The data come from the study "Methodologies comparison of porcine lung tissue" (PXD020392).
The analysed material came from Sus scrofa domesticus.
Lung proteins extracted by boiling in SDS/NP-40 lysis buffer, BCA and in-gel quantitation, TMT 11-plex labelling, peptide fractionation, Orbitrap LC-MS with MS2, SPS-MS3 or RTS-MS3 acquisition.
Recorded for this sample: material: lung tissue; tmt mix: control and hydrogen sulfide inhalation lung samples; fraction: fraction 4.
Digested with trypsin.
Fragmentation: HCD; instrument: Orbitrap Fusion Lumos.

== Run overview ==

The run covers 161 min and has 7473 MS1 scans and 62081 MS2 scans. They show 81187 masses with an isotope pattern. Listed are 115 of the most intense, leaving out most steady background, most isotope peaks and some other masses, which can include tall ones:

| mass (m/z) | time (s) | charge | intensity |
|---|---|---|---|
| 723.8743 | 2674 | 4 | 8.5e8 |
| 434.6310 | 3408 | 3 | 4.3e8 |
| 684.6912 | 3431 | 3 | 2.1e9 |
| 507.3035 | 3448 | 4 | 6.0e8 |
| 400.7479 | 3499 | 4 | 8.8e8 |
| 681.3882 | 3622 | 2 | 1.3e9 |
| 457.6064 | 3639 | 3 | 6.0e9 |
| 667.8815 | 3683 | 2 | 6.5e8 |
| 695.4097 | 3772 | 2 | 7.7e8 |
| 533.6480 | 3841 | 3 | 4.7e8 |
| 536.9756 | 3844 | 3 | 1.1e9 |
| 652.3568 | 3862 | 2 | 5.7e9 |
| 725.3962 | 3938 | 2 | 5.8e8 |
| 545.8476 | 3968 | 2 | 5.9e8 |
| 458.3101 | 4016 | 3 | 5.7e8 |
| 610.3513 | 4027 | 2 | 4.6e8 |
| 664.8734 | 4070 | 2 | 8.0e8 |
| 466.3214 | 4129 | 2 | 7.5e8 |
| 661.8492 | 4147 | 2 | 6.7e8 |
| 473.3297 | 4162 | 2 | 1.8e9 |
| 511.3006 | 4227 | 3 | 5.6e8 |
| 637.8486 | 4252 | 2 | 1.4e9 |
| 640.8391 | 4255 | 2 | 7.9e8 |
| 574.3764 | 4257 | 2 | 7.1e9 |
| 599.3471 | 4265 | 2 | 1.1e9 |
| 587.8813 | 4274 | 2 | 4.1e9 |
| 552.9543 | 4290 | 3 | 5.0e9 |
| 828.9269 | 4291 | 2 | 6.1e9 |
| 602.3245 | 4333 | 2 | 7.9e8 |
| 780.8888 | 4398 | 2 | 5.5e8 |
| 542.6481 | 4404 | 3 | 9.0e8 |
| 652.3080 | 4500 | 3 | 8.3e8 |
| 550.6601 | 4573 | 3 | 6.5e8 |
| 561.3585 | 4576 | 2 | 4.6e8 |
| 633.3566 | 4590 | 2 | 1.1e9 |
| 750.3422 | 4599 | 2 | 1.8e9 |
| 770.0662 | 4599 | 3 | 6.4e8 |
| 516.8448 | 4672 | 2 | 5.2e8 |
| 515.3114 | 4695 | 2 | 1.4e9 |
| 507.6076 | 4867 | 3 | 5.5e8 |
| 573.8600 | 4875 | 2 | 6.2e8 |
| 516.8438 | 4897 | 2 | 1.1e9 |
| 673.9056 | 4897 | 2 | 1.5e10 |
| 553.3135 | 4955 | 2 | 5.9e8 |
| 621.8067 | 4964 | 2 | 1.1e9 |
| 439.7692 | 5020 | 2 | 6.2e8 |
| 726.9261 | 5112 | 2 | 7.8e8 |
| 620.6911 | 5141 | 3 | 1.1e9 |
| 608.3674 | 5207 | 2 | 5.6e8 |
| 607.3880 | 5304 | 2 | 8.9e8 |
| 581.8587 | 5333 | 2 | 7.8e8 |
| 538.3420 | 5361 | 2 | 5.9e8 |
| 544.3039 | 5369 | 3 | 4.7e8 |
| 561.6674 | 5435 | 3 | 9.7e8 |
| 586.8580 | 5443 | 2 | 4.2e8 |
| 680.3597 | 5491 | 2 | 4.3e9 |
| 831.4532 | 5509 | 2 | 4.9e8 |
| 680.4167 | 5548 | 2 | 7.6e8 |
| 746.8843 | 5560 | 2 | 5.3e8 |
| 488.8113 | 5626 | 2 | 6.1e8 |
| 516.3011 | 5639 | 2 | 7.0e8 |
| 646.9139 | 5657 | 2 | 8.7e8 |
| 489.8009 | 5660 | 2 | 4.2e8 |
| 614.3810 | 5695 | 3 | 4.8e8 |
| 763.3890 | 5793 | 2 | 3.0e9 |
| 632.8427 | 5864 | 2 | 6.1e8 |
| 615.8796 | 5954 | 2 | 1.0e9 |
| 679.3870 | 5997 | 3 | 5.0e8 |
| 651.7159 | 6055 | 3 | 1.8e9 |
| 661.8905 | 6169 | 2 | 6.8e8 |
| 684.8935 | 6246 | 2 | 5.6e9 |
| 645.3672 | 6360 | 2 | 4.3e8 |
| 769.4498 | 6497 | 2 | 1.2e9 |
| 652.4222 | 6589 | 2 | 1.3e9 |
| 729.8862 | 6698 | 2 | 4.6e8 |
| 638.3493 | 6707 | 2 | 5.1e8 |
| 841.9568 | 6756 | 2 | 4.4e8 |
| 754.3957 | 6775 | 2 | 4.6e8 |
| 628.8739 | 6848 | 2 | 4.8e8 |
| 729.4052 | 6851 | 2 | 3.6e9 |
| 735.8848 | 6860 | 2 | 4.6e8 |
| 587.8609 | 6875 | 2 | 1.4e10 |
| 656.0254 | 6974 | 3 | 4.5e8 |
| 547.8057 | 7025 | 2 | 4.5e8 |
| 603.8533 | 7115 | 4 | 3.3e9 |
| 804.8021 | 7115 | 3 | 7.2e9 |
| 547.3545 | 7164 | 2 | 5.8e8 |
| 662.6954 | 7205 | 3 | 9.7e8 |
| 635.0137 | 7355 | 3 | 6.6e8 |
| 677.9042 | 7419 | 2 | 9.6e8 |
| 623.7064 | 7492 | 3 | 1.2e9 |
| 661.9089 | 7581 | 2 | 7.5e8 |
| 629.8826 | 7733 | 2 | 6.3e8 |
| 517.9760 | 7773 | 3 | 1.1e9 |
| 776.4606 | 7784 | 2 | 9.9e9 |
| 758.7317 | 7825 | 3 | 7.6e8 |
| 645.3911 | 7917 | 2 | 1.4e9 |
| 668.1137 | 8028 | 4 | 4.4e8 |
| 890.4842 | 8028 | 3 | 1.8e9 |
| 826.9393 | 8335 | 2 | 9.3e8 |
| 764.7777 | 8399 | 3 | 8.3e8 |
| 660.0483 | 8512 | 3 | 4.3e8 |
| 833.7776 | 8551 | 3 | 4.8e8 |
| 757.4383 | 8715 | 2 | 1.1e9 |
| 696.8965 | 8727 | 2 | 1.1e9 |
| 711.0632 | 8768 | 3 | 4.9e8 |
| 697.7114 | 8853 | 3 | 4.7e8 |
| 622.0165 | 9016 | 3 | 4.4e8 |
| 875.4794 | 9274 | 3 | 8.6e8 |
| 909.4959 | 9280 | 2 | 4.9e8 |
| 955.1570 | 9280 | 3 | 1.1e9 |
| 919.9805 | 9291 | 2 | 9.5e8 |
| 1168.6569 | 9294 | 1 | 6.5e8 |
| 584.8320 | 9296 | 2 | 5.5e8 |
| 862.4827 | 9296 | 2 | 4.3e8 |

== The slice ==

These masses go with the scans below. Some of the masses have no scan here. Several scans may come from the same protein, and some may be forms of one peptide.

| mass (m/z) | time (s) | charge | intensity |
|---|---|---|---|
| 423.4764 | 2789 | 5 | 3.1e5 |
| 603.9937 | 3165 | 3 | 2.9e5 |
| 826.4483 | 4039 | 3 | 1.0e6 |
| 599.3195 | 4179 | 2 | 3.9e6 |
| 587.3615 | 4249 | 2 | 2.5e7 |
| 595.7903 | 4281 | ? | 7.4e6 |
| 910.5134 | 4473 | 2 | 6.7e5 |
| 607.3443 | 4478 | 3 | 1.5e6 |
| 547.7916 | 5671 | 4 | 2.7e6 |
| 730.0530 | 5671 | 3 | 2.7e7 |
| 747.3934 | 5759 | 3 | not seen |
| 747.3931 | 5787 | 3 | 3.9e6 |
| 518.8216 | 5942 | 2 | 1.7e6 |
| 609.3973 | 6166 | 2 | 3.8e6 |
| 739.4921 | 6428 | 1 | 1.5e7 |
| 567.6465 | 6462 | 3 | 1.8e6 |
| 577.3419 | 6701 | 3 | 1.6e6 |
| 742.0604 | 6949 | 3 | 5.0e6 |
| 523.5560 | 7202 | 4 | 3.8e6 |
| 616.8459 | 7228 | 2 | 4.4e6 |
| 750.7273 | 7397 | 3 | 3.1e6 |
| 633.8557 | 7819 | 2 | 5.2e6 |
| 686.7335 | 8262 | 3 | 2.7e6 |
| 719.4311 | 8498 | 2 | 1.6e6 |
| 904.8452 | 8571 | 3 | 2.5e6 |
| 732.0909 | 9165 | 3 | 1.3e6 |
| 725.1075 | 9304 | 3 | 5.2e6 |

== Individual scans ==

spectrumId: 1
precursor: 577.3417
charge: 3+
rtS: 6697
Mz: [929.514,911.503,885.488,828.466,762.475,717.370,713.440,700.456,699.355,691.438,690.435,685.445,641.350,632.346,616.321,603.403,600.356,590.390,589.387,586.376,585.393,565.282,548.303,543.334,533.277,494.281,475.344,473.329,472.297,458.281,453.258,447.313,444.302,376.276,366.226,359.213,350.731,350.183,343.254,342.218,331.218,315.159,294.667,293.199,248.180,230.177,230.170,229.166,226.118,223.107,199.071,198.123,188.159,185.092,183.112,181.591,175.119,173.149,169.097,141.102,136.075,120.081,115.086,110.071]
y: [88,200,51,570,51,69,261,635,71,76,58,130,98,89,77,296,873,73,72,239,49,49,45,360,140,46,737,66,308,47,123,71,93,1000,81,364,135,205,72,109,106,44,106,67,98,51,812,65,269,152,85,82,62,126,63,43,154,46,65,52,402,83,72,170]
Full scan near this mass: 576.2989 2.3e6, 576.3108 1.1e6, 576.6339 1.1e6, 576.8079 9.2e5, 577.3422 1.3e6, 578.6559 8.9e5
Marked peaks:
376.28	y1
475.34	y2
603.40	y3
700.46	y4
350.73	y4^2
359.21	b1
472.30	b2
543.33	b3
600.36	b4
713.44	b5
828.47	b6
929.51	b7
585.39	y3-H2O
586.38	y3-NH3
342.22	y4-NH3^2
911.50	b7-H2O
331.22	a1
444.30	a2
685.45	a5
198.12	int. PQ-CO
226.12	int. PQ
230.17	intact tag
Rank 1: [+229.1629]-EIAGLDTTPQVK[+229.1629] (confidence 0.99)
From: Inactive tyrosine-protein kinase PEAK1 (A0A8D0MWG8)

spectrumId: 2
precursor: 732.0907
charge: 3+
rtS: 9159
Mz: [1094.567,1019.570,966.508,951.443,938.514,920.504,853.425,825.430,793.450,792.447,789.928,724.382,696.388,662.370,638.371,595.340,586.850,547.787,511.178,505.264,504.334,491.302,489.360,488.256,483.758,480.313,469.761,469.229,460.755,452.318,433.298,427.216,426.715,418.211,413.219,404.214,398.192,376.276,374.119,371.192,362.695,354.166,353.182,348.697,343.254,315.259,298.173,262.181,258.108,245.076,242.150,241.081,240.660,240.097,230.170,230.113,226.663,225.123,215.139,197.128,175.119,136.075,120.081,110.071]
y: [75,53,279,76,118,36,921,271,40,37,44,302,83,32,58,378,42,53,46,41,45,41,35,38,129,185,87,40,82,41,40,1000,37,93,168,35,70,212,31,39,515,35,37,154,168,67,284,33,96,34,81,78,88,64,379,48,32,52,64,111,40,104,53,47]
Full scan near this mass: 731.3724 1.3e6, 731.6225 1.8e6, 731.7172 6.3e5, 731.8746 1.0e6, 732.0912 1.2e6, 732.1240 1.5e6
Marked peaks:
376.28	y1
433.30	y2
504.33	y3
488.26	b2
586.85	b6^2
120.08	F immonium
230.17	intact tag
Rank 1: [+229.1629]-EEVLK[+229.1629]DFEELAGK[+229.1629] (confidence 0.90)
From: tRNA (guanine(6)-N(2))-methyltransferase THUMP3 (THUMPD3, A0A0B8RZ23)

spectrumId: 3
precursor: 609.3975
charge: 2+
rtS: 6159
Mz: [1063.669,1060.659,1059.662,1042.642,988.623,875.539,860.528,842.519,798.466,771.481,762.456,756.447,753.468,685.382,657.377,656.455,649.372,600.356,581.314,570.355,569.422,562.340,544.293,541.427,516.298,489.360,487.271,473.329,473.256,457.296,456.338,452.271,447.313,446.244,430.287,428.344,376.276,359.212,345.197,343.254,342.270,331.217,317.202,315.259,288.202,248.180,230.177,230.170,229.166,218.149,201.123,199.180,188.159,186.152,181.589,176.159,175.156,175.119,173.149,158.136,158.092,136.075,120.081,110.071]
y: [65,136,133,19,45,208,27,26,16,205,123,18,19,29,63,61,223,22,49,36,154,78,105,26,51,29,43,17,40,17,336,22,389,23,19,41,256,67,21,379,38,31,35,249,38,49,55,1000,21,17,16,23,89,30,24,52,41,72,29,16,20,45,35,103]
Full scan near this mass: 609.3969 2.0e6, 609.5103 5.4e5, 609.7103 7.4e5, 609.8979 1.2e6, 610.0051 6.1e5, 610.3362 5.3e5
Marked peaks:
376.28	y1
447.31	y2
562.34	y3
649.37	y4
762.46	y5
875.54	y6
343.25	b1
456.34	b2
569.42	b3
656.46	b4
771.48	b5
842.52	b6
430.29	y2-NH3
753.47	b5-H2O
315.26	a1
428.34	a2
541.43	a3
201.12	int. IS
230.17	intact tag
Rank 1: [+229.1629]-ILISDAK[+229.1629] (confidence 0.99)
From: Inactive tyrosine-protein kinase PEAK1 (A0A8D0MWG8)

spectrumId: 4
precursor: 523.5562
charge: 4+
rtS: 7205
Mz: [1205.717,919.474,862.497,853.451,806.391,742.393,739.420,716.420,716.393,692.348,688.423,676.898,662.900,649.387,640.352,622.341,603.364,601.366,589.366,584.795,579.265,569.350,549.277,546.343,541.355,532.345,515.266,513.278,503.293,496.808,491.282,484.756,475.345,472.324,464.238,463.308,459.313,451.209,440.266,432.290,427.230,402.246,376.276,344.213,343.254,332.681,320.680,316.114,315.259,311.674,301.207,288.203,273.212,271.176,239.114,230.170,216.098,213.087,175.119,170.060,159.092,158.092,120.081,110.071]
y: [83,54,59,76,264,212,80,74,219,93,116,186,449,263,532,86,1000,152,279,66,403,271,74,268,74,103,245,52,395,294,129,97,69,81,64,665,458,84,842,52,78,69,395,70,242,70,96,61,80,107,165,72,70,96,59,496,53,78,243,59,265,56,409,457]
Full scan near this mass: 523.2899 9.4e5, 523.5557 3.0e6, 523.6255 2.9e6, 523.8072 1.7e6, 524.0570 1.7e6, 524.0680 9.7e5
Marked peaks:
175.12	y1
288.20	y2
402.25	y3
503.29	y4
640.35	y5
320.68	y5^2
739.42	y6
301.21	b1
440.27	b6^2
496.81	b7^2
546.34	b8^2
1205.72	b9
603.36	b9^2
676.90	b10^2
158.09	y1-NH3
271.18	y2-NH3
622.34	y5-H2O
311.67	y5-H2O^2
862.50	b6-NH3
273.21	a1
213.09	int. PD
216.10	int. TN
239.11	int. HT
110.07	H immonium
120.08	F immonium
230.17	intact tag
Rank 1: [+229.1629]-APIRPDIVNFVHTNLR (confidence 0.99)
From: Large ribosomal subunit protein uL4 (RPL4, A0A0B8RT95)
Probably co-isolated: [+229.1629]-LPEFHDEALLR/3 at m/z 523.63, with y4 472.32, b3 569.35, y5 601.37, y6 716.39, b4 716.42, y7 853.45

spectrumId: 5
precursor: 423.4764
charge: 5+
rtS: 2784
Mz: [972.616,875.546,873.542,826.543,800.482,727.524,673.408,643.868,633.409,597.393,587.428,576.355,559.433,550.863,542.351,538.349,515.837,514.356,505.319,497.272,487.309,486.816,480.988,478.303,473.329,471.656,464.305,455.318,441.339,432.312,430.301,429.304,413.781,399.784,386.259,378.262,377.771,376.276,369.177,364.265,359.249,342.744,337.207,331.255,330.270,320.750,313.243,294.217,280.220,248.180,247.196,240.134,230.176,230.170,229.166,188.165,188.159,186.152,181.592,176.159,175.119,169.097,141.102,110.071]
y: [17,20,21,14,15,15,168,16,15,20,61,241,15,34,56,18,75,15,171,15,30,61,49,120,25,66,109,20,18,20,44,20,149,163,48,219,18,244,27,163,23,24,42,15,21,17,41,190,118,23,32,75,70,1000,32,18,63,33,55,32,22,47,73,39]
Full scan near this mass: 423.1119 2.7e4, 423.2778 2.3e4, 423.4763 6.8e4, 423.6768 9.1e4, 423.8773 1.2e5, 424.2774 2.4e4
Marked peaks:
376.28	y1
505.32	y2
576.36	y3
673.41	y4
337.21	y4^2
515.84	y5^2
455.32	b2
597.39	b4
542.35	b6^2
480.99	b7^3
359.25	y1-NH3
487.31	y2-H2O
330.27	a1
240.13	int. PAA
369.18	int. PAAE
230.17	intact tag
Rank 1: K[+229.1629]PAAEK[+229.1629]K[+229.1629]PAEK[+229.1629] (confidence 0.70); or [+229.1629]-KPAAEK[+229.1629]K[+229.1629]PAEK[+229.1629] (confidence 0.25)
From: Large ribosomal subunit protein uL4 (RPL4, A0A0B8RT95)

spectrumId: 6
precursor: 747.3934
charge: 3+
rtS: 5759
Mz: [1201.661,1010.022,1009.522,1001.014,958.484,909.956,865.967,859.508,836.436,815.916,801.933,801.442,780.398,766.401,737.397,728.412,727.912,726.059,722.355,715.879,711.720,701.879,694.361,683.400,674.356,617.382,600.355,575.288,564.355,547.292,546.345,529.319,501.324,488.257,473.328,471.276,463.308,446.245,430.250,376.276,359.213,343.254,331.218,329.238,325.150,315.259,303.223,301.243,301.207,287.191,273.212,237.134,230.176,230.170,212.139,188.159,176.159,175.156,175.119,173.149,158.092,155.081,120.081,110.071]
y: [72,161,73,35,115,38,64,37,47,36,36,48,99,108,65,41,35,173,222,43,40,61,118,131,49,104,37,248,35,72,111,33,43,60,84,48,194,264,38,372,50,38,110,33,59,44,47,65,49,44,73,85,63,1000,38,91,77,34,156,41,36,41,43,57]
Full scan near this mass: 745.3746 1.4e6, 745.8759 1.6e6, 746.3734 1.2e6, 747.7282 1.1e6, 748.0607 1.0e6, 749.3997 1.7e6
Marked peaks:
376.28	y1
463.31	y2
331.22	b1
446.25	b2
575.29	b3
722.36	b4
488.26	b6^2
715.88	b11^2
780.40	b12^2
815.92	b13^2
546.35	y3-CH4SO
617.38	y4-CH4SO
859.51	y6-CH4SO
1201.66	y10-CH4SO
958.48	b6-NH3
303.22	a1
547.29	a3
694.36	a4
726.06	parent-CH4SO^3
120.08	F immonium
230.17	intact tag
Rank 1: [+229.1629]-TDEFPRPGSTLEAM[+15.9949]SK[+229.1629] (confidence 0.99)
From: Sterol O-acyltransferase 2 (ACAT2, A0A0B8RZS7)

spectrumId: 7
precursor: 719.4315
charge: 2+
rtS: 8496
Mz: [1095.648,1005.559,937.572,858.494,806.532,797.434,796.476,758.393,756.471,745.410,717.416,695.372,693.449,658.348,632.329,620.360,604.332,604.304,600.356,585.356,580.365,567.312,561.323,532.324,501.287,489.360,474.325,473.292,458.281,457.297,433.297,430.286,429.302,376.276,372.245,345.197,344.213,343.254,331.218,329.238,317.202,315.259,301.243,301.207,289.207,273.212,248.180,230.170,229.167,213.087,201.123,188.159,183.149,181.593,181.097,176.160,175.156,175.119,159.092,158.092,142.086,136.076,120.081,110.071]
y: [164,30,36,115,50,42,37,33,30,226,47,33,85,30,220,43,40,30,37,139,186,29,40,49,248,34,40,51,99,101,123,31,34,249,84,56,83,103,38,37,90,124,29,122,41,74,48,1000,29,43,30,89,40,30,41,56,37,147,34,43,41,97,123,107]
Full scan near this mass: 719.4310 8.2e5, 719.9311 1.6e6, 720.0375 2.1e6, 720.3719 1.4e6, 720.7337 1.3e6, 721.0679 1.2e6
Marked peaks:
376.28	y1
433.30	y2
580.37	y3
693.45	y4
806.53	y5
937.57	y6
301.21	b1
372.25	b2
501.29	b3
632.33	b4
745.41	b5
858.49	b6
1005.56	b7
273.21	a1
473.29	a3
604.33	a4
717.42	a5
120.08	F immonium
230.17	intact tag
Rank 1: [+229.1629]-AAEMLIFGK[+229.1629] (confidence 0.99)
From: Enoyl-CoA delta isomerase 2 (A0A4X1SLN2)

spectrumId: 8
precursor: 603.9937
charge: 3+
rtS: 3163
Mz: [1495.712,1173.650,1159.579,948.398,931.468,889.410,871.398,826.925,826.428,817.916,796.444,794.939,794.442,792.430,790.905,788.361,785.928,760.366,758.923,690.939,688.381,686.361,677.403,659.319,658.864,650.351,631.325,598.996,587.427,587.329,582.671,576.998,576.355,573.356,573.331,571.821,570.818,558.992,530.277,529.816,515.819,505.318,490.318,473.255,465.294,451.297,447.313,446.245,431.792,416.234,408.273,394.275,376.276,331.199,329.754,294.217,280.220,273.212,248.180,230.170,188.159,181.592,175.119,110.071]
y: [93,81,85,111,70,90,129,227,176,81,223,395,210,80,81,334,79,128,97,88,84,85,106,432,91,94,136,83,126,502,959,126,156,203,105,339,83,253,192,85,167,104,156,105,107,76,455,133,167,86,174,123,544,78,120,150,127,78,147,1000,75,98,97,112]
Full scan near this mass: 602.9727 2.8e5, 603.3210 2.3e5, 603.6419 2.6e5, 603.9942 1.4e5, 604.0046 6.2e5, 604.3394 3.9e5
Marked peaks:
376.28	y1
505.32	y2
431.79	y3^2
446.25	b2
948.40	b6
230.17	intact tag
Rank 1: [+229.1629]-TDEEEDK[+229.1629]EK[+229.1629] (confidence 0.90)
From: Inactive tyrosine-protein kinase PEAK1 (A0A8D0MWG8)

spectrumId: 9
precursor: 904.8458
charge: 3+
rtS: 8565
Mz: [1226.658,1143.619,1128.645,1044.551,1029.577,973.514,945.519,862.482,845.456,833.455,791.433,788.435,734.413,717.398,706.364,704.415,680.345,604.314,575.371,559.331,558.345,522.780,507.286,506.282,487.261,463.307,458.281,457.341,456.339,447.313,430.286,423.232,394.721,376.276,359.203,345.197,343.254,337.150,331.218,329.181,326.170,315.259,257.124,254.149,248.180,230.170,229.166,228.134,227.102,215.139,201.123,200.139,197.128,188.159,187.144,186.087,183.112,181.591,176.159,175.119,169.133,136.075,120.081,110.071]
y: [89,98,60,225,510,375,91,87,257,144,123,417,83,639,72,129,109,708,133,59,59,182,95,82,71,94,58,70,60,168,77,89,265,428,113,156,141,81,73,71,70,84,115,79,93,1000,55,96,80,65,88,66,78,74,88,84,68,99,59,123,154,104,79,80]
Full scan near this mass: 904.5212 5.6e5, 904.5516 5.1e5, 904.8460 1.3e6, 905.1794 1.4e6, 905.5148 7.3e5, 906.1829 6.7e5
Marked peaks:
376.28	y1
447.31	y2
575.37	y3
704.42	y4
833.46	y5
1029.58	y7
1128.65	y8
604.31	b4
717.40	b5
788.44	b6
845.46	b7
973.51	b8
1044.55	b9
1143.62	b10
430.29	y2-NH3
558.35	y3-NH3
506.28	y7-H2O^2
1226.66	b11-H2O
945.52	a8
169.13	int. VP-CO
183.11	int. VT-H2O
186.09	int. GQ
187.14	int. TI-CO
197.13	int. VP
200.14	int. IN-CO
201.12	int. VT
215.14	int. TI
228.13	int. IN
257.12	int. AGQ
326.17	int. PVE
329.18	int. TIN
230.17	intact tag
Rank 1: [+229.1629]-ASTDIAGQAVTINLVPVEEQAK[+229.1629] (confidence 0.99)
From: Inactive tyrosine-protein kinase PEAK1 (A0A8D0MWG8)

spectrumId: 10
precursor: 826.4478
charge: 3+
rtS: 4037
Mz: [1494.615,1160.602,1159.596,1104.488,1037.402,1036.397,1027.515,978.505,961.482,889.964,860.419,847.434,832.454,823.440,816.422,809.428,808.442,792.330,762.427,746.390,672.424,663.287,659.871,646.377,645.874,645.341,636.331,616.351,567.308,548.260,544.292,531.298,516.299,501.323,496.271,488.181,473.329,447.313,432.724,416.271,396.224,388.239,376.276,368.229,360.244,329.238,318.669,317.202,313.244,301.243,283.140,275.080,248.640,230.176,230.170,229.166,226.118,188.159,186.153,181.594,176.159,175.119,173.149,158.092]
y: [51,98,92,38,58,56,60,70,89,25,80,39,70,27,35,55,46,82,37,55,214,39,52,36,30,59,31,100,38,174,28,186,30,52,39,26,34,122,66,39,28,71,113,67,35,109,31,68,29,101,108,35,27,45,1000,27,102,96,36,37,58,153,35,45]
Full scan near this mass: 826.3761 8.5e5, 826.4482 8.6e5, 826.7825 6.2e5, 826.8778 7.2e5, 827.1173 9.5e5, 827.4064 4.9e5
Marked peaks:
376.28	y1
447.31	y2
672.42	y4
832.45	y5
1159.60	y8
329.24	b1
416.27	b2
531.30	b3
645.34	b4
746.39	b5
847.43	b6
961.48	b7
659.87	b8^2
823.44	b11^2
301.24	a1
488.18	int. PTEC[+57.0215]
230.17	intact tag
1160.60	y8 M+1
Rank 1: [+229.1629]-VSDNTTNK[+229.1629]PTEC[+57.0215]PQAK[+229.1629] (confidence 0.99)
From: Inactive tyrosine-protein kinase PEAK1 (A0A8D0MWG8)
Probably co-isolated: [+229.1629]-SALDEDEDC[+57.0215]GGVR/2 at m/z 826.38, with y1 175.12, b2 388.24, b3 501.32, y5 548.26, b4 616.35, y6 663.29, y7 792.33, b6 860.42, y9 1036.40, b8 1104.49

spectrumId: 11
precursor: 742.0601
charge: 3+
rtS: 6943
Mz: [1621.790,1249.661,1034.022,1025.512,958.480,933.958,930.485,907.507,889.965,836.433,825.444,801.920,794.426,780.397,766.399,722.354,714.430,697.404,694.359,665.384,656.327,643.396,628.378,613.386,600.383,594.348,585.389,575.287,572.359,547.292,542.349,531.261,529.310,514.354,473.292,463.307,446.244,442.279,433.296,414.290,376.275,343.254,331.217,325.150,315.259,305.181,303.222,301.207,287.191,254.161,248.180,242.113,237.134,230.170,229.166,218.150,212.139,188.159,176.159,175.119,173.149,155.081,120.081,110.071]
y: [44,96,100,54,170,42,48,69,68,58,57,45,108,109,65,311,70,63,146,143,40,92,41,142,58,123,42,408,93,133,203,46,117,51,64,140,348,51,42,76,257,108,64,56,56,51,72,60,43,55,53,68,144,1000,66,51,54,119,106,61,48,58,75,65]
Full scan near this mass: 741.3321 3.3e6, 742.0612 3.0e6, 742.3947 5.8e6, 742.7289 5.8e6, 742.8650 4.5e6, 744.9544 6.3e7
Relative to scan 6, this peptide measures about 16.00 Da lighter. The peaks in common include scan 6's b1, b2, b3, b4, b12^2, y1 and y2.
Marked peaks:
376.28	y1
463.31	y2
594.35	y3
665.38	y4
794.43	y5
907.51	y6
1249.66	y10
825.44	y13^2
889.97	y14^2
331.22	b1
446.24	b2
575.29	b3
722.35	b4
780.40	b12^2
958.48	b6-NH3
303.22	a1
547.29	a3
694.36	a4
242.11	int. PGS
120.08	F immonium
230.17	intact tag
Rank 1: [+229.1629]-TDEFPRPGSTLEAMSK[+229.1629] (confidence 0.99)
From: Sterol O-acyltransferase 2 (ACAT2, A0A0B8RZS7)

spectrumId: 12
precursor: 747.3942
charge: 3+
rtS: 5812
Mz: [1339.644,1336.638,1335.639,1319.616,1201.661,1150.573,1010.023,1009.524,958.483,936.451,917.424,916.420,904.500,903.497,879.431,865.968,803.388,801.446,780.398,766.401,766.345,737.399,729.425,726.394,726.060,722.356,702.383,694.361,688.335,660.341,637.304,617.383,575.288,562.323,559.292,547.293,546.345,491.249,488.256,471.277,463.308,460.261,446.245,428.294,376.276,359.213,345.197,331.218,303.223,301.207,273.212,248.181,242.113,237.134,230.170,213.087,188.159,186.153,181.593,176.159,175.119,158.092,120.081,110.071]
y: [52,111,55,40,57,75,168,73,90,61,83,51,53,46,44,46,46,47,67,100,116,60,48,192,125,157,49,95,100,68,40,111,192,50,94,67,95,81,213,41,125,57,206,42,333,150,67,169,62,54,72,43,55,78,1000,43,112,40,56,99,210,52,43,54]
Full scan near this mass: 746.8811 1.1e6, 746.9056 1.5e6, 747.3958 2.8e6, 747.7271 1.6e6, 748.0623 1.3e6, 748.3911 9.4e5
The same precursor as scan 6. Recurring here: scan 6's b1, b2, b3, b4, b6^2, b12^2, y1 and y2.
Marked peaks:
376.28	y1
463.31	y2
331.22	b1
446.25	b2
575.29	b3
722.36	b4
488.26	b6^2
780.40	b12^2
546.35	y3-CH4SO
617.38	y4-CH4SO
1201.66	y10-CH4SO
702.38	y11-H2O^2
958.48	b6-NH3
303.22	a1
547.29	a3
694.36	a4
726.06	parent-CH4SO^3
242.11	int. PGS
120.08	F immonium
230.17	intact tag
726.39	parent-CH4SO^3 M+1
Rank 1: [+229.1629]-TDEFPRPGSTLEAM[+15.9949]SK[+229.1629] (confidence 0.99)
From: Sterol O-acyltransferase 2 (ACAT2, A0A0B8RZS7)

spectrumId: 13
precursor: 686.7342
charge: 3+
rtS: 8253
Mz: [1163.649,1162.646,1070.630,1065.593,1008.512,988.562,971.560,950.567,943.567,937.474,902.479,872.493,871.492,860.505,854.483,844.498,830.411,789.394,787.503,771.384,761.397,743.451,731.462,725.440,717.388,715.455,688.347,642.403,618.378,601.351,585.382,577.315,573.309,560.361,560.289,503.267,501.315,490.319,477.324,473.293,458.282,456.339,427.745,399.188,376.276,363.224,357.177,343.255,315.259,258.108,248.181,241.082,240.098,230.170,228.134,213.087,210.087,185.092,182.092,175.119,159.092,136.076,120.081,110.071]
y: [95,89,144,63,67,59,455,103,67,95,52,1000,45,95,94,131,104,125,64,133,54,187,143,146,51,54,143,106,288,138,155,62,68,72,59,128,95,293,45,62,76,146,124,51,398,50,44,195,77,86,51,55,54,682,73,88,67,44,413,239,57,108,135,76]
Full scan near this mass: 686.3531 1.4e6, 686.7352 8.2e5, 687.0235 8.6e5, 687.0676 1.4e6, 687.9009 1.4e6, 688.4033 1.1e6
Marked peaks:
376.28	y1
490.32	y2
618.38	y3
731.46	y4
860.51	y5
988.56	y6
343.26	b1
456.34	b2
585.38	b3
642.40	b4
743.45	b5
872.49	b6
971.56	b7
1070.63	b8
473.29	y2-NH3
601.35	y3-NH3
725.44	b5-H2O
854.48	b6-H2O
315.26	a1
715.46	a5
844.50	a6
943.57	a7
228.13	int. VQ
240.10	int. QE-H2O
258.11	int. QE
357.18	int. VQE
230.17	intact tag
Rank 1: [+229.1629]-IIEGTEVVQEIQNK[+229.1629] (confidence 0.99)
From: Phosphoinositide 3-kinase regulatory subunit 4 (PIK3R4, K9IWD2)

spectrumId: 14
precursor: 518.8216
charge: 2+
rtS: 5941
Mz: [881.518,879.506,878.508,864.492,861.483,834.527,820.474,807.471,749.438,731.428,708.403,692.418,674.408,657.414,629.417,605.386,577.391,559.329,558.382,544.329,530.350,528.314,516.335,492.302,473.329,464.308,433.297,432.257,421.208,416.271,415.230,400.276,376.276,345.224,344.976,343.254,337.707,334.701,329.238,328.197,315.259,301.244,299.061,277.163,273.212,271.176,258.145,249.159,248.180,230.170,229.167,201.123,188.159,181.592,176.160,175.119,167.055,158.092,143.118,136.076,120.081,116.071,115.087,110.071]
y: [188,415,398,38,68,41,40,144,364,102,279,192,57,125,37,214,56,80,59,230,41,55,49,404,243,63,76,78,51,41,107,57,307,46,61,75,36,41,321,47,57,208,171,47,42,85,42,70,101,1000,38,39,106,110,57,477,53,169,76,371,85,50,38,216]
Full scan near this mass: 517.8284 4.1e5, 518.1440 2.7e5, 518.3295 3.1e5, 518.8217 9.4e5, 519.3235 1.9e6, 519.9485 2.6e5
Marked peaks:
175.12	y1
345.22	y3
432.26	y4
708.40	y6
329.24	b1
492.30	b2
605.39	b3
692.42	b4
749.44	b5
158.09	y1-NH3
271.18	y2-NH3
328.20	y3-NH3
415.23	y4-NH3
528.31	y5-NH3
674.41	b4-H2O
731.43	b5-H2O
301.24	a1
464.31	a2
577.39	a3
201.12	int. LS
258.15	int. LSG
421.21	int. YLSG
136.08	Y immonium
230.17	intact tag
Rank 1: [+229.1629]-VYLSGLR (confidence 0.85)
From: STE20-related kinase adapter protein alpha (STRADA, F1RSI6)

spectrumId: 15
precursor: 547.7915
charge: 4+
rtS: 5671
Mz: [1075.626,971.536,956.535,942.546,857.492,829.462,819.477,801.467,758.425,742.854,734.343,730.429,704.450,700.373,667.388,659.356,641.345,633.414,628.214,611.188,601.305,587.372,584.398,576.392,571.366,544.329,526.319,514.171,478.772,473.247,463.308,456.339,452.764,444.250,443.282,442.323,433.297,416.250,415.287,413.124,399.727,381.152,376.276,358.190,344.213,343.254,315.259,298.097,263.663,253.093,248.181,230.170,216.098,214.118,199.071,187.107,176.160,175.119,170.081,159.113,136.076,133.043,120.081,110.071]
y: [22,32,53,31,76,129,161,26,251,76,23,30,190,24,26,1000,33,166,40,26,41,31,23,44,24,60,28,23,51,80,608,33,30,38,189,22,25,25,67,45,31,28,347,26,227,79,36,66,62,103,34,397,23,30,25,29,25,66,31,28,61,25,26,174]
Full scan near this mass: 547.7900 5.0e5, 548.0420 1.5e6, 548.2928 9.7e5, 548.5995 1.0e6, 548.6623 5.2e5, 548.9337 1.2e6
Marked peaks:
376.28	y1
463.31	y2
576.39	y3
633.41	y4
704.45	y5
819.48	y6
956.54	y7
478.77	y7^2
344.21	b1
443.28	b2
544.33	b3
659.36	b4
758.43	b5
857.49	b6
971.54	b7
742.85	b11^2
801.47	y6-H2O
526.32	b3-H2O
641.35	b4-H2O
734.34	b11-NH3^2
415.29	a2
730.43	a5
214.12	int. VN
216.10	int. NT
253.09	int. HD
298.10	int. C[+57.0215]H
381.15	int. HDAG
413.12	int. C[+57.0215]HD
514.17	int. TC[+57.0215]HD
110.07	H immonium
133.04	C(cam) immonium
230.17	intact tag
Rank 1: [+229.1629]-NVTDVVNTC[+57.0215]HDAGISK[+229.1629] (confidence 0.99)
From: RNA-splicing ligase RtcB homolog (RTCB, Q19PY3)

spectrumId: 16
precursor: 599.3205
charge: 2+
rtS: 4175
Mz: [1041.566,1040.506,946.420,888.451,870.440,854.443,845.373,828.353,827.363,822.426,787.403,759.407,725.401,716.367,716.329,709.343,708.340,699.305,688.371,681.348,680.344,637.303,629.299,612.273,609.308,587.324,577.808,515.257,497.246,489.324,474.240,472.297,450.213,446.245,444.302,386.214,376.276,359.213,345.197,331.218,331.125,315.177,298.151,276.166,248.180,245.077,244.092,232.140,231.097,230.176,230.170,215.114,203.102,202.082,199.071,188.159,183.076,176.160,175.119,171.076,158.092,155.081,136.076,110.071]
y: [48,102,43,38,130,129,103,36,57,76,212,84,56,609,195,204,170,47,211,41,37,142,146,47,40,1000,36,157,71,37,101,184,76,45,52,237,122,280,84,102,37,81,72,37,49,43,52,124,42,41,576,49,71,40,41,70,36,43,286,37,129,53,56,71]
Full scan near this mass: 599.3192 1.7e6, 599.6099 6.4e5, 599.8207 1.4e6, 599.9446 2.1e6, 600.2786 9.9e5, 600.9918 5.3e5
Marked peaks:
175.12	y1
276.17	y2
345.20	b1
474.24	b2
637.30	b3
708.34	b4
158.09	y1-NH3
446.25	a2
609.31	a3
680.34	a4
136.08	Y immonium
230.17	intact tag
Rank 1: [+229.1629]-DEYALTTR (confidence 0.99)
From: Guanylate cyclase (A0A480TN71)
Probably co-isolated: [+229.1629]-ELDEATESNEAM[+15.9949]GR/3 at m/z 599.61, with y2 232.14, y4 450.21, b2 472.30, b3 587.32, b4 716.37, b5 787.40, b6 888.45

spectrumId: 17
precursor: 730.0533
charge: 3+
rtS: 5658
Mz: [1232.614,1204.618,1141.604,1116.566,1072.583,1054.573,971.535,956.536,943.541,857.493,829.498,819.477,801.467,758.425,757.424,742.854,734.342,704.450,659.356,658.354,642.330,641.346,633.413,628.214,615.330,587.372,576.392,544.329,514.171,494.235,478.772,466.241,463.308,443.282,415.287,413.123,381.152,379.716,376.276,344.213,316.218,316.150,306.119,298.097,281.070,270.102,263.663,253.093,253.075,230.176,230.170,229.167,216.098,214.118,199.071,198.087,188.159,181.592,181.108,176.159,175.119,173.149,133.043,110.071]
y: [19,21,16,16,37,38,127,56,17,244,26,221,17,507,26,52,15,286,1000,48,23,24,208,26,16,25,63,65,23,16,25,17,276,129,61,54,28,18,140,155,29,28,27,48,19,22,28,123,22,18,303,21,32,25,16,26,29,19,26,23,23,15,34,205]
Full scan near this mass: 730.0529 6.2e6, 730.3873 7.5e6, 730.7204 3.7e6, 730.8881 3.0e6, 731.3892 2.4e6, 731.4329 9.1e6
The same neutral mass as scan 15, at another charge and at about the same time. Shared peaks include scan 15's y1, y2, y3, y4, y5, y6, y7 and y7^2.
Marked peaks:
376.28	y1
463.31	y2
576.39	y3
633.41	y4
704.45	y5
819.48	y6
956.54	y7
478.77	y7^2
1116.57	y8
344.21	b1
443.28	b2
544.33	b3
659.36	b4
758.43	b5
857.49	b6
971.54	b7
1072.58	b8
1232.61	b9
742.85	b11^2
801.47	y6-H2O
641.35	b4-H2O
642.33	b4-NH3
1054.57	b8-H2O
734.34	b11-NH3^2
316.22	a1
415.29	a2
829.50	a6
943.54	a7
1204.62	a9
198.09	int. NT-H2O
214.12	int. VN
216.10	int. NT
253.09	int. HD
270.10	int. C[+57.0215]H-CO
298.10	int. C[+57.0215]H
316.15	int. VTD
381.15	int. HDAG
413.12	int. C[+57.0215]HD
514.17	int. TC[+57.0215]HD
110.07	H immonium
133.04	C(cam) immonium
230.17	intact tag
Rank 1: [+229.1629]-NVTDVVNTC[+57.0215]HDAGISK[+229.1629] (confidence 0.99)
From: RNA-splicing ligase RtcB homolog (RTCB, Q19PY3)

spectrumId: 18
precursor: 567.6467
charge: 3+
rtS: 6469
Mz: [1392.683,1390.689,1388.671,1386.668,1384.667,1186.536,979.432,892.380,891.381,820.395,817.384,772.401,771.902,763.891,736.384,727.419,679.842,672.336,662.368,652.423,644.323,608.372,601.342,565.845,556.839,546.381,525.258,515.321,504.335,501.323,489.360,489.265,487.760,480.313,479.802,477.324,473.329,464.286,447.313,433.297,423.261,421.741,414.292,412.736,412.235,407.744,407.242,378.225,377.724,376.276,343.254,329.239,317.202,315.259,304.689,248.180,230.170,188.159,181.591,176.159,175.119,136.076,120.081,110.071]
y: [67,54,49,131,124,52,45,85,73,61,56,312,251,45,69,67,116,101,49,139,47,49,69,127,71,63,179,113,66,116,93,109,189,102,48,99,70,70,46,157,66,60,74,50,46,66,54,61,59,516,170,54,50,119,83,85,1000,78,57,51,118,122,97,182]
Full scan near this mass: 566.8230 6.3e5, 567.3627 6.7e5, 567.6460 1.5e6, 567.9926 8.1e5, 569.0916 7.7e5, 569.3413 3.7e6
Marked peaks:
376.28	y1
489.36	y2
652.42	y3
487.76	y6^2
644.32	y9^2
679.84	y10^2
343.25	b1
414.29	b2
501.32	b3
727.42	b5
772.40	y4-NH3
315.26	a1
473.33	a3
136.08	Y immonium
230.17	intact tag
Rank 1: [+229.1629]-IASPEGQDYLK[+229.1629] and a sodium ion in place of a proton (+21.982 Da), position not fixed by the fragments (confidence 0.90)
From: RNA-splicing ligase RtcB homolog (RTCB, Q19PY3)

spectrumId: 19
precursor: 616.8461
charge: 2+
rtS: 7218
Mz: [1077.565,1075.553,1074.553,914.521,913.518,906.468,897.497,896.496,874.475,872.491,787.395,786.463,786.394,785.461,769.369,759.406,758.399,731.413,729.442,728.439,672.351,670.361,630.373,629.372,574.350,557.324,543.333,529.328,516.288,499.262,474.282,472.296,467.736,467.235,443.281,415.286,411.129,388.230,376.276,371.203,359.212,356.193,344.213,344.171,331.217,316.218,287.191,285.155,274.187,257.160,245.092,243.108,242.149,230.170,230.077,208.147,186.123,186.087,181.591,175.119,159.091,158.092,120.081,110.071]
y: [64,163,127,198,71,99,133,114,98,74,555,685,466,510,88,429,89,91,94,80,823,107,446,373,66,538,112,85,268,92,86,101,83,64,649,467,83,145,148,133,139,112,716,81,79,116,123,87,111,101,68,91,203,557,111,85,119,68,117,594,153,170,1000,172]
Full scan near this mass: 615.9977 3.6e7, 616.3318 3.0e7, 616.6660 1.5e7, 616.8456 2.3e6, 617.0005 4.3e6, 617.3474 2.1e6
Marked peaks:
175.12	y1
474.28	y3
874.48	y7
359.21	b1
472.30	b2
543.33	b3
759.41	b5
872.49	b6
158.09	y1-NH3
344.17	y2-NH3
672.35	y5-H2O
331.22	a1
731.41	a5
159.09	W immonium
230.17	intact tag
Rank 1: [+229.1629]-ELASELWR (confidence 0.99)
From: Guanylate cyclase (A0A480TN71)
Probably co-isolated: [+229.1629]-GGVNDNFQGVLQNVR/3 at m/z 616.00, with y2 274.19, b2 344.21, y3 388.23, b3 443.28, y4 516.29, b4 557.32, y5 629.37, y6 728.44, y7 785.46, b6 786.39, y8 913.52

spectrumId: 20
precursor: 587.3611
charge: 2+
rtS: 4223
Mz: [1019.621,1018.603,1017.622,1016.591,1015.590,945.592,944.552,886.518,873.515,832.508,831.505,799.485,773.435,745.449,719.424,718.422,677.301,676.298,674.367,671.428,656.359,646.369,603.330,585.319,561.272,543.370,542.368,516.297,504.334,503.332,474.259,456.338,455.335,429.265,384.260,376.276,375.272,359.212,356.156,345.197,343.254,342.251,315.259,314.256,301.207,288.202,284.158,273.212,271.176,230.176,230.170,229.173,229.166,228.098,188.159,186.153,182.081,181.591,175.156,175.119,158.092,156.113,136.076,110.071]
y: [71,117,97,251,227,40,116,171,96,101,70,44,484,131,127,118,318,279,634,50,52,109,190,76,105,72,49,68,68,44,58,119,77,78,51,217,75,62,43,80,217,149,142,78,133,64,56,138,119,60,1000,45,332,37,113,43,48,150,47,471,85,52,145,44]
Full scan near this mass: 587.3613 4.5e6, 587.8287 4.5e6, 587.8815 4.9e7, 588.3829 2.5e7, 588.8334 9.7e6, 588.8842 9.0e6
Marked peaks:
175.12	y1
288.20	y2
745.45	y7
873.52	y8
301.21	b1
429.27	b2
516.30	b3
603.33	b4
674.37	b5
773.44	b6
886.52	b7
158.09	y1-NH3
271.18	y2-NH3
384.26	y3-NH3
585.32	b4-H2O
656.36	b5-H2O
273.21	a1
646.37	a5
230.17	intact tag
Rank 1: [+229.1629]-AQSSAVLLR (confidence 0.99)
From: Enoyl-CoA delta isomerase 2 (A0A4X1SLN2)

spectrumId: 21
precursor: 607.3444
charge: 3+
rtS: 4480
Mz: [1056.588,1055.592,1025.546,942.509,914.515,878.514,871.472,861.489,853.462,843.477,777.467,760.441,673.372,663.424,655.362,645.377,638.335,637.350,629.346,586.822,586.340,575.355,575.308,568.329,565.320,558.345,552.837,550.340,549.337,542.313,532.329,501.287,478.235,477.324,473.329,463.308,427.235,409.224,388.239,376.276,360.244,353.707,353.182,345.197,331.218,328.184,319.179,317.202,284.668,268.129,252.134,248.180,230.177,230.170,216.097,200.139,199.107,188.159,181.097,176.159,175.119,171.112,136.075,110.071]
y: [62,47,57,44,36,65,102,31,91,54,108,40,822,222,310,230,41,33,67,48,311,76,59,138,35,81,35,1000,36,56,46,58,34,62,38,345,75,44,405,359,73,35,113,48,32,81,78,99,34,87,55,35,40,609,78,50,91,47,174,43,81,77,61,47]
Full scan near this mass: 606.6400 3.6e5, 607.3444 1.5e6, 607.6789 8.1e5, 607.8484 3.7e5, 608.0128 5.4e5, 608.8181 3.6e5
Marked peaks:
376.28	y1
463.31	y2
550.34	y3
663.42	y4
777.47	y5
878.51	y6
317.20	b1
388.24	b2
586.34	b4
673.37	b5
871.47	b7
942.51	b8
532.33	y3-H2O
760.44	y5-NH3
861.49	y6-NH3
565.32	y9-H2O^2
568.33	b4-H2O
655.36	b5-H2O
853.46	b7-H2O
1025.55	b9-H2O
360.24	a2
558.35	a4
645.38	a5
843.48	a7
914.52	a8
171.11	int. PT-CO
181.10	int. PT-H2O
199.11	int. PT
216.10	int. TN
230.17	intact tag
Rank 1: [+229.1629]-SAPTSPTATNISSK[+229.1629] (confidence 0.99)
From: Inactive tyrosine-protein kinase PEAK1 (A0A8D0MWG8)

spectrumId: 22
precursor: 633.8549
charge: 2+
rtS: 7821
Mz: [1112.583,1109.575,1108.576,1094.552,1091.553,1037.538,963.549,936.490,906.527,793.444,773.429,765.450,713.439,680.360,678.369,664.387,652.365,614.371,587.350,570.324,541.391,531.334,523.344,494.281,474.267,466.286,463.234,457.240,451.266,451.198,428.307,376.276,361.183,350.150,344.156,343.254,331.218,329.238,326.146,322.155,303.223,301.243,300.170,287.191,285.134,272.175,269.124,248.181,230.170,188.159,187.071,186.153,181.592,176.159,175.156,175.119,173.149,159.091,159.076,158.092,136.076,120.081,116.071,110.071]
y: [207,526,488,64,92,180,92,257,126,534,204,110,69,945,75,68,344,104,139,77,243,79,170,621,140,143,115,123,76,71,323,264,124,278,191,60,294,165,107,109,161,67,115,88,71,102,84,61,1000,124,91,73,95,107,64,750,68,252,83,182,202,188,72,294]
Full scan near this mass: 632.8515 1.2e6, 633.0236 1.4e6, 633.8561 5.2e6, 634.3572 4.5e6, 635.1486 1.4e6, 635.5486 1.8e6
Marked peaks:
175.12	y1
361.18	y3
474.27	y4
587.35	y5
773.43	y6
936.49	y7
331.22	b1
494.28	b2
680.36	b3
793.44	b4
906.53	b5
963.55	b6
158.09	y1-NH3
344.16	y3-NH3
457.24	y4-NH3
570.32	y5-NH3
303.22	a1
466.29	a2
652.37	a3
765.45	a4
159.08	int. GE-CO
187.07	int. GE
272.18	int. WL-CO
300.17	int. WL
322.16	int. YW-CO
350.15	int. YW
463.23	int. YWL
136.08	Y immonium
159.09	W immonium
230.17	intact tag
Rank 1: [+229.1629]-TYWLLGER (confidence 0.99)
From: Guanylate cyclase (A0A480TN71)

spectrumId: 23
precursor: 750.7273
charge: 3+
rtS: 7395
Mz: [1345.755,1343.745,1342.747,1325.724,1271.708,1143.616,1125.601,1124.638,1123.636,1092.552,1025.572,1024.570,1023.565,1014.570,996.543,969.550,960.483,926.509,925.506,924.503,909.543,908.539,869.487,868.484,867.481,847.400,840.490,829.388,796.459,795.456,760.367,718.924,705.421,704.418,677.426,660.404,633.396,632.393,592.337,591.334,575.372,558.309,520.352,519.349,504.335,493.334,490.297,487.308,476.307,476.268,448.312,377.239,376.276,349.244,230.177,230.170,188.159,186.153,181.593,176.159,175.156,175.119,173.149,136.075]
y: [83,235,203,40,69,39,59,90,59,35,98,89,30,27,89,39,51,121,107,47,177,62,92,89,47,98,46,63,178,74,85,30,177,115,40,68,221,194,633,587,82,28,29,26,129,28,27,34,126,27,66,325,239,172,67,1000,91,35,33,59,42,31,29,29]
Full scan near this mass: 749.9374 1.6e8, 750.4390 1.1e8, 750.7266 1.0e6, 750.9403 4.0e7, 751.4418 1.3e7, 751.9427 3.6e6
Marked peaks:
175.12	y1
490.30	y4
660.40	y6
1092.55	y10
558.31	b3
760.37	b5
847.40	b6
960.48	b7
829.39	b6-H2O
230.17	intact tag
Rank 1: [+229.1629]-QAESDSLVVTSEDGITTIR (confidence 0.90)
From: Enoyl-CoA delta isomerase 2 (A0A4X1SLN2)
Probably co-isolated: [+229.1629]-FVDLYGAQK[+229.1629]/2 at m/z 749.94, with y1 376.28, b2 476.31, y2 504.34, y3 575.37, b3 591.33, y4 632.39, b4 704.42, y5 795.46, b5 867.48, y6 908.54, b6 924.50, y7 1023.57

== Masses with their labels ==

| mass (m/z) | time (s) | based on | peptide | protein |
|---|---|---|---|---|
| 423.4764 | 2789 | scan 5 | K[+229.1629]PAAEK[+229.1629]K[+229.1629]PAEK[+229.1629] (site uncertain) | RPL4 |
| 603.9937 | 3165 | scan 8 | [+229.1629]-TDEEEDK[+229.1629]EK[+229.1629] | Inactive tyrosine-protein kinase PEAK1 (A0A8D0MWG8) |
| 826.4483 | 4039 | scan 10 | [+229.1629]-VSDNTTNK[+229.1629]PTEC[+57.0215]PQAK[+229.1629] | Inactive tyrosine-protein kinase PEAK1 (A0A8D0MWG8) |
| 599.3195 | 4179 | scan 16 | [+229.1629]-DEYALTTR | Guanylate cyclase (A0A480TN71) |
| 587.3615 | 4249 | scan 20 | [+229.1629]-AQSSAVLLR | Enoyl-CoA delta isomerase 2 (A0A4X1SLN2) |
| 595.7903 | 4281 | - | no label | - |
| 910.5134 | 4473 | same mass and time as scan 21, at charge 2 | [+229.1629]-SAPTSPTATNISSK[+229.1629] | Inactive tyrosine-protein kinase PEAK1 (A0A8D0MWG8) |
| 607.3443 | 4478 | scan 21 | [+229.1629]-SAPTSPTATNISSK[+229.1629] | Inactive tyrosine-protein kinase PEAK1 (A0A8D0MWG8) |
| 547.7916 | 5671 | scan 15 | [+229.1629]-NVTDVVNTC[+57.0215]HDAGISK[+229.1629] | RTCB |
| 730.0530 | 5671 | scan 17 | [+229.1629]-NVTDVVNTC[+57.0215]HDAGISK[+229.1629] | RTCB |
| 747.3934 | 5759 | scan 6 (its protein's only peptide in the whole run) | [+229.1629]-TDEFPRPGSTLEAM[+15.9949]SK[+229.1629] | ACAT2 (rests on one peptide) |
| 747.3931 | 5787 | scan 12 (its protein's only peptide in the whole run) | [+229.1629]-TDEFPRPGSTLEAM[+15.9949]SK[+229.1629] | ACAT2 (rests on one peptide) |
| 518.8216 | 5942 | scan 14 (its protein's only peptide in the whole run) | [+229.1629]-VYLSGLR | STRADA (rests on one peptide) |
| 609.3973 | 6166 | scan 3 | [+229.1629]-ILISDAK[+229.1629] | Inactive tyrosine-protein kinase PEAK1 (A0A8D0MWG8) |
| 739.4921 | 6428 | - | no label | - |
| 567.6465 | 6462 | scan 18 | [+229.1629]-IASPEGQDYLK[+229.1629] and a sodium ion in place of a proton (+21.982 Da), position not fixed by the fragments | RTCB |
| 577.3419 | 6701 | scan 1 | [+229.1629]-EIAGLDTTPQVK[+229.1629] | Inactive tyrosine-protein kinase PEAK1 (A0A8D0MWG8) |
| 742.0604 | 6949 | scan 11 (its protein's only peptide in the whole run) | [+229.1629]-TDEFPRPGSTLEAMSK[+229.1629] | ACAT2 (rests on one peptide) |
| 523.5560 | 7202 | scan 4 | [+229.1629]-APIRPDIVNFVHTNLR | RPL4 |
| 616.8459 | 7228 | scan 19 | [+229.1629]-ELASELWR | Guanylate cyclase (A0A480TN71) |
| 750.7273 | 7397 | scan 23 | [+229.1629]-QAESDSLVVTSEDGITTIR | Enoyl-CoA delta isomerase 2 (A0A4X1SLN2) |
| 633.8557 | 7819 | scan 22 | [+229.1629]-TYWLLGER | Guanylate cyclase (A0A480TN71) |
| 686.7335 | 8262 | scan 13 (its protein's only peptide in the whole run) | [+229.1629]-IIEGTEVVQEIQNK[+229.1629] | PIK3R4 (rests on one peptide) |
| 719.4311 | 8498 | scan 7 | [+229.1629]-AAEMLIFGK[+229.1629] | Enoyl-CoA delta isomerase 2 (A0A4X1SLN2) |
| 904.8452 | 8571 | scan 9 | [+229.1629]-ASTDIAGQAVTINLVPVEEQAK[+229.1629] | Inactive tyrosine-protein kinase PEAK1 (A0A8D0MWG8) |
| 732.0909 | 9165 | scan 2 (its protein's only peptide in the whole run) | [+229.1629]-EEVLK[+229.1629]DFEELAGK[+229.1629] | THUMPD3 (rests on one peptide) |
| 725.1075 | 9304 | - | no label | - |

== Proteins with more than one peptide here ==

- Scans 1, 3, 8, 9, 10 and 21: 6 peptides of Inactive tyrosine-protein kinase PEAK1 (A0A8D0MWG8). These scans cover residues 155-166, 439-460, 568-581, 674-689, 939-947 and 1656-1662 of its 1748 residues.
- Scans 4 and 5: 2 peptides of Large ribosomal subunit protein uL4 (RPL4, A0A0B8RT95). These scans cover residues 30-45 and 406-416 of its 427 residues.
- Scans 7, 20 and 23: 3 peptides of Enoyl-CoA delta isomerase 2 (A0A4X1SLN2). These scans cover residues 157-175, 238-246 and 317-325 of its 415 residues.
- Scans 15, 17 and 18: 2 peptides of RNA-splicing ligase RtcB homolog (RTCB, Q19PY3). These scans cover residues 298-308 and 477-492 of its 505 residues.
- Scans 16, 19 and 22: 3 peptides of Guanylate cyclase (A0A480TN71). These scans cover residues 146-153, 498-505 and 1044-1051 of its 1058 residues.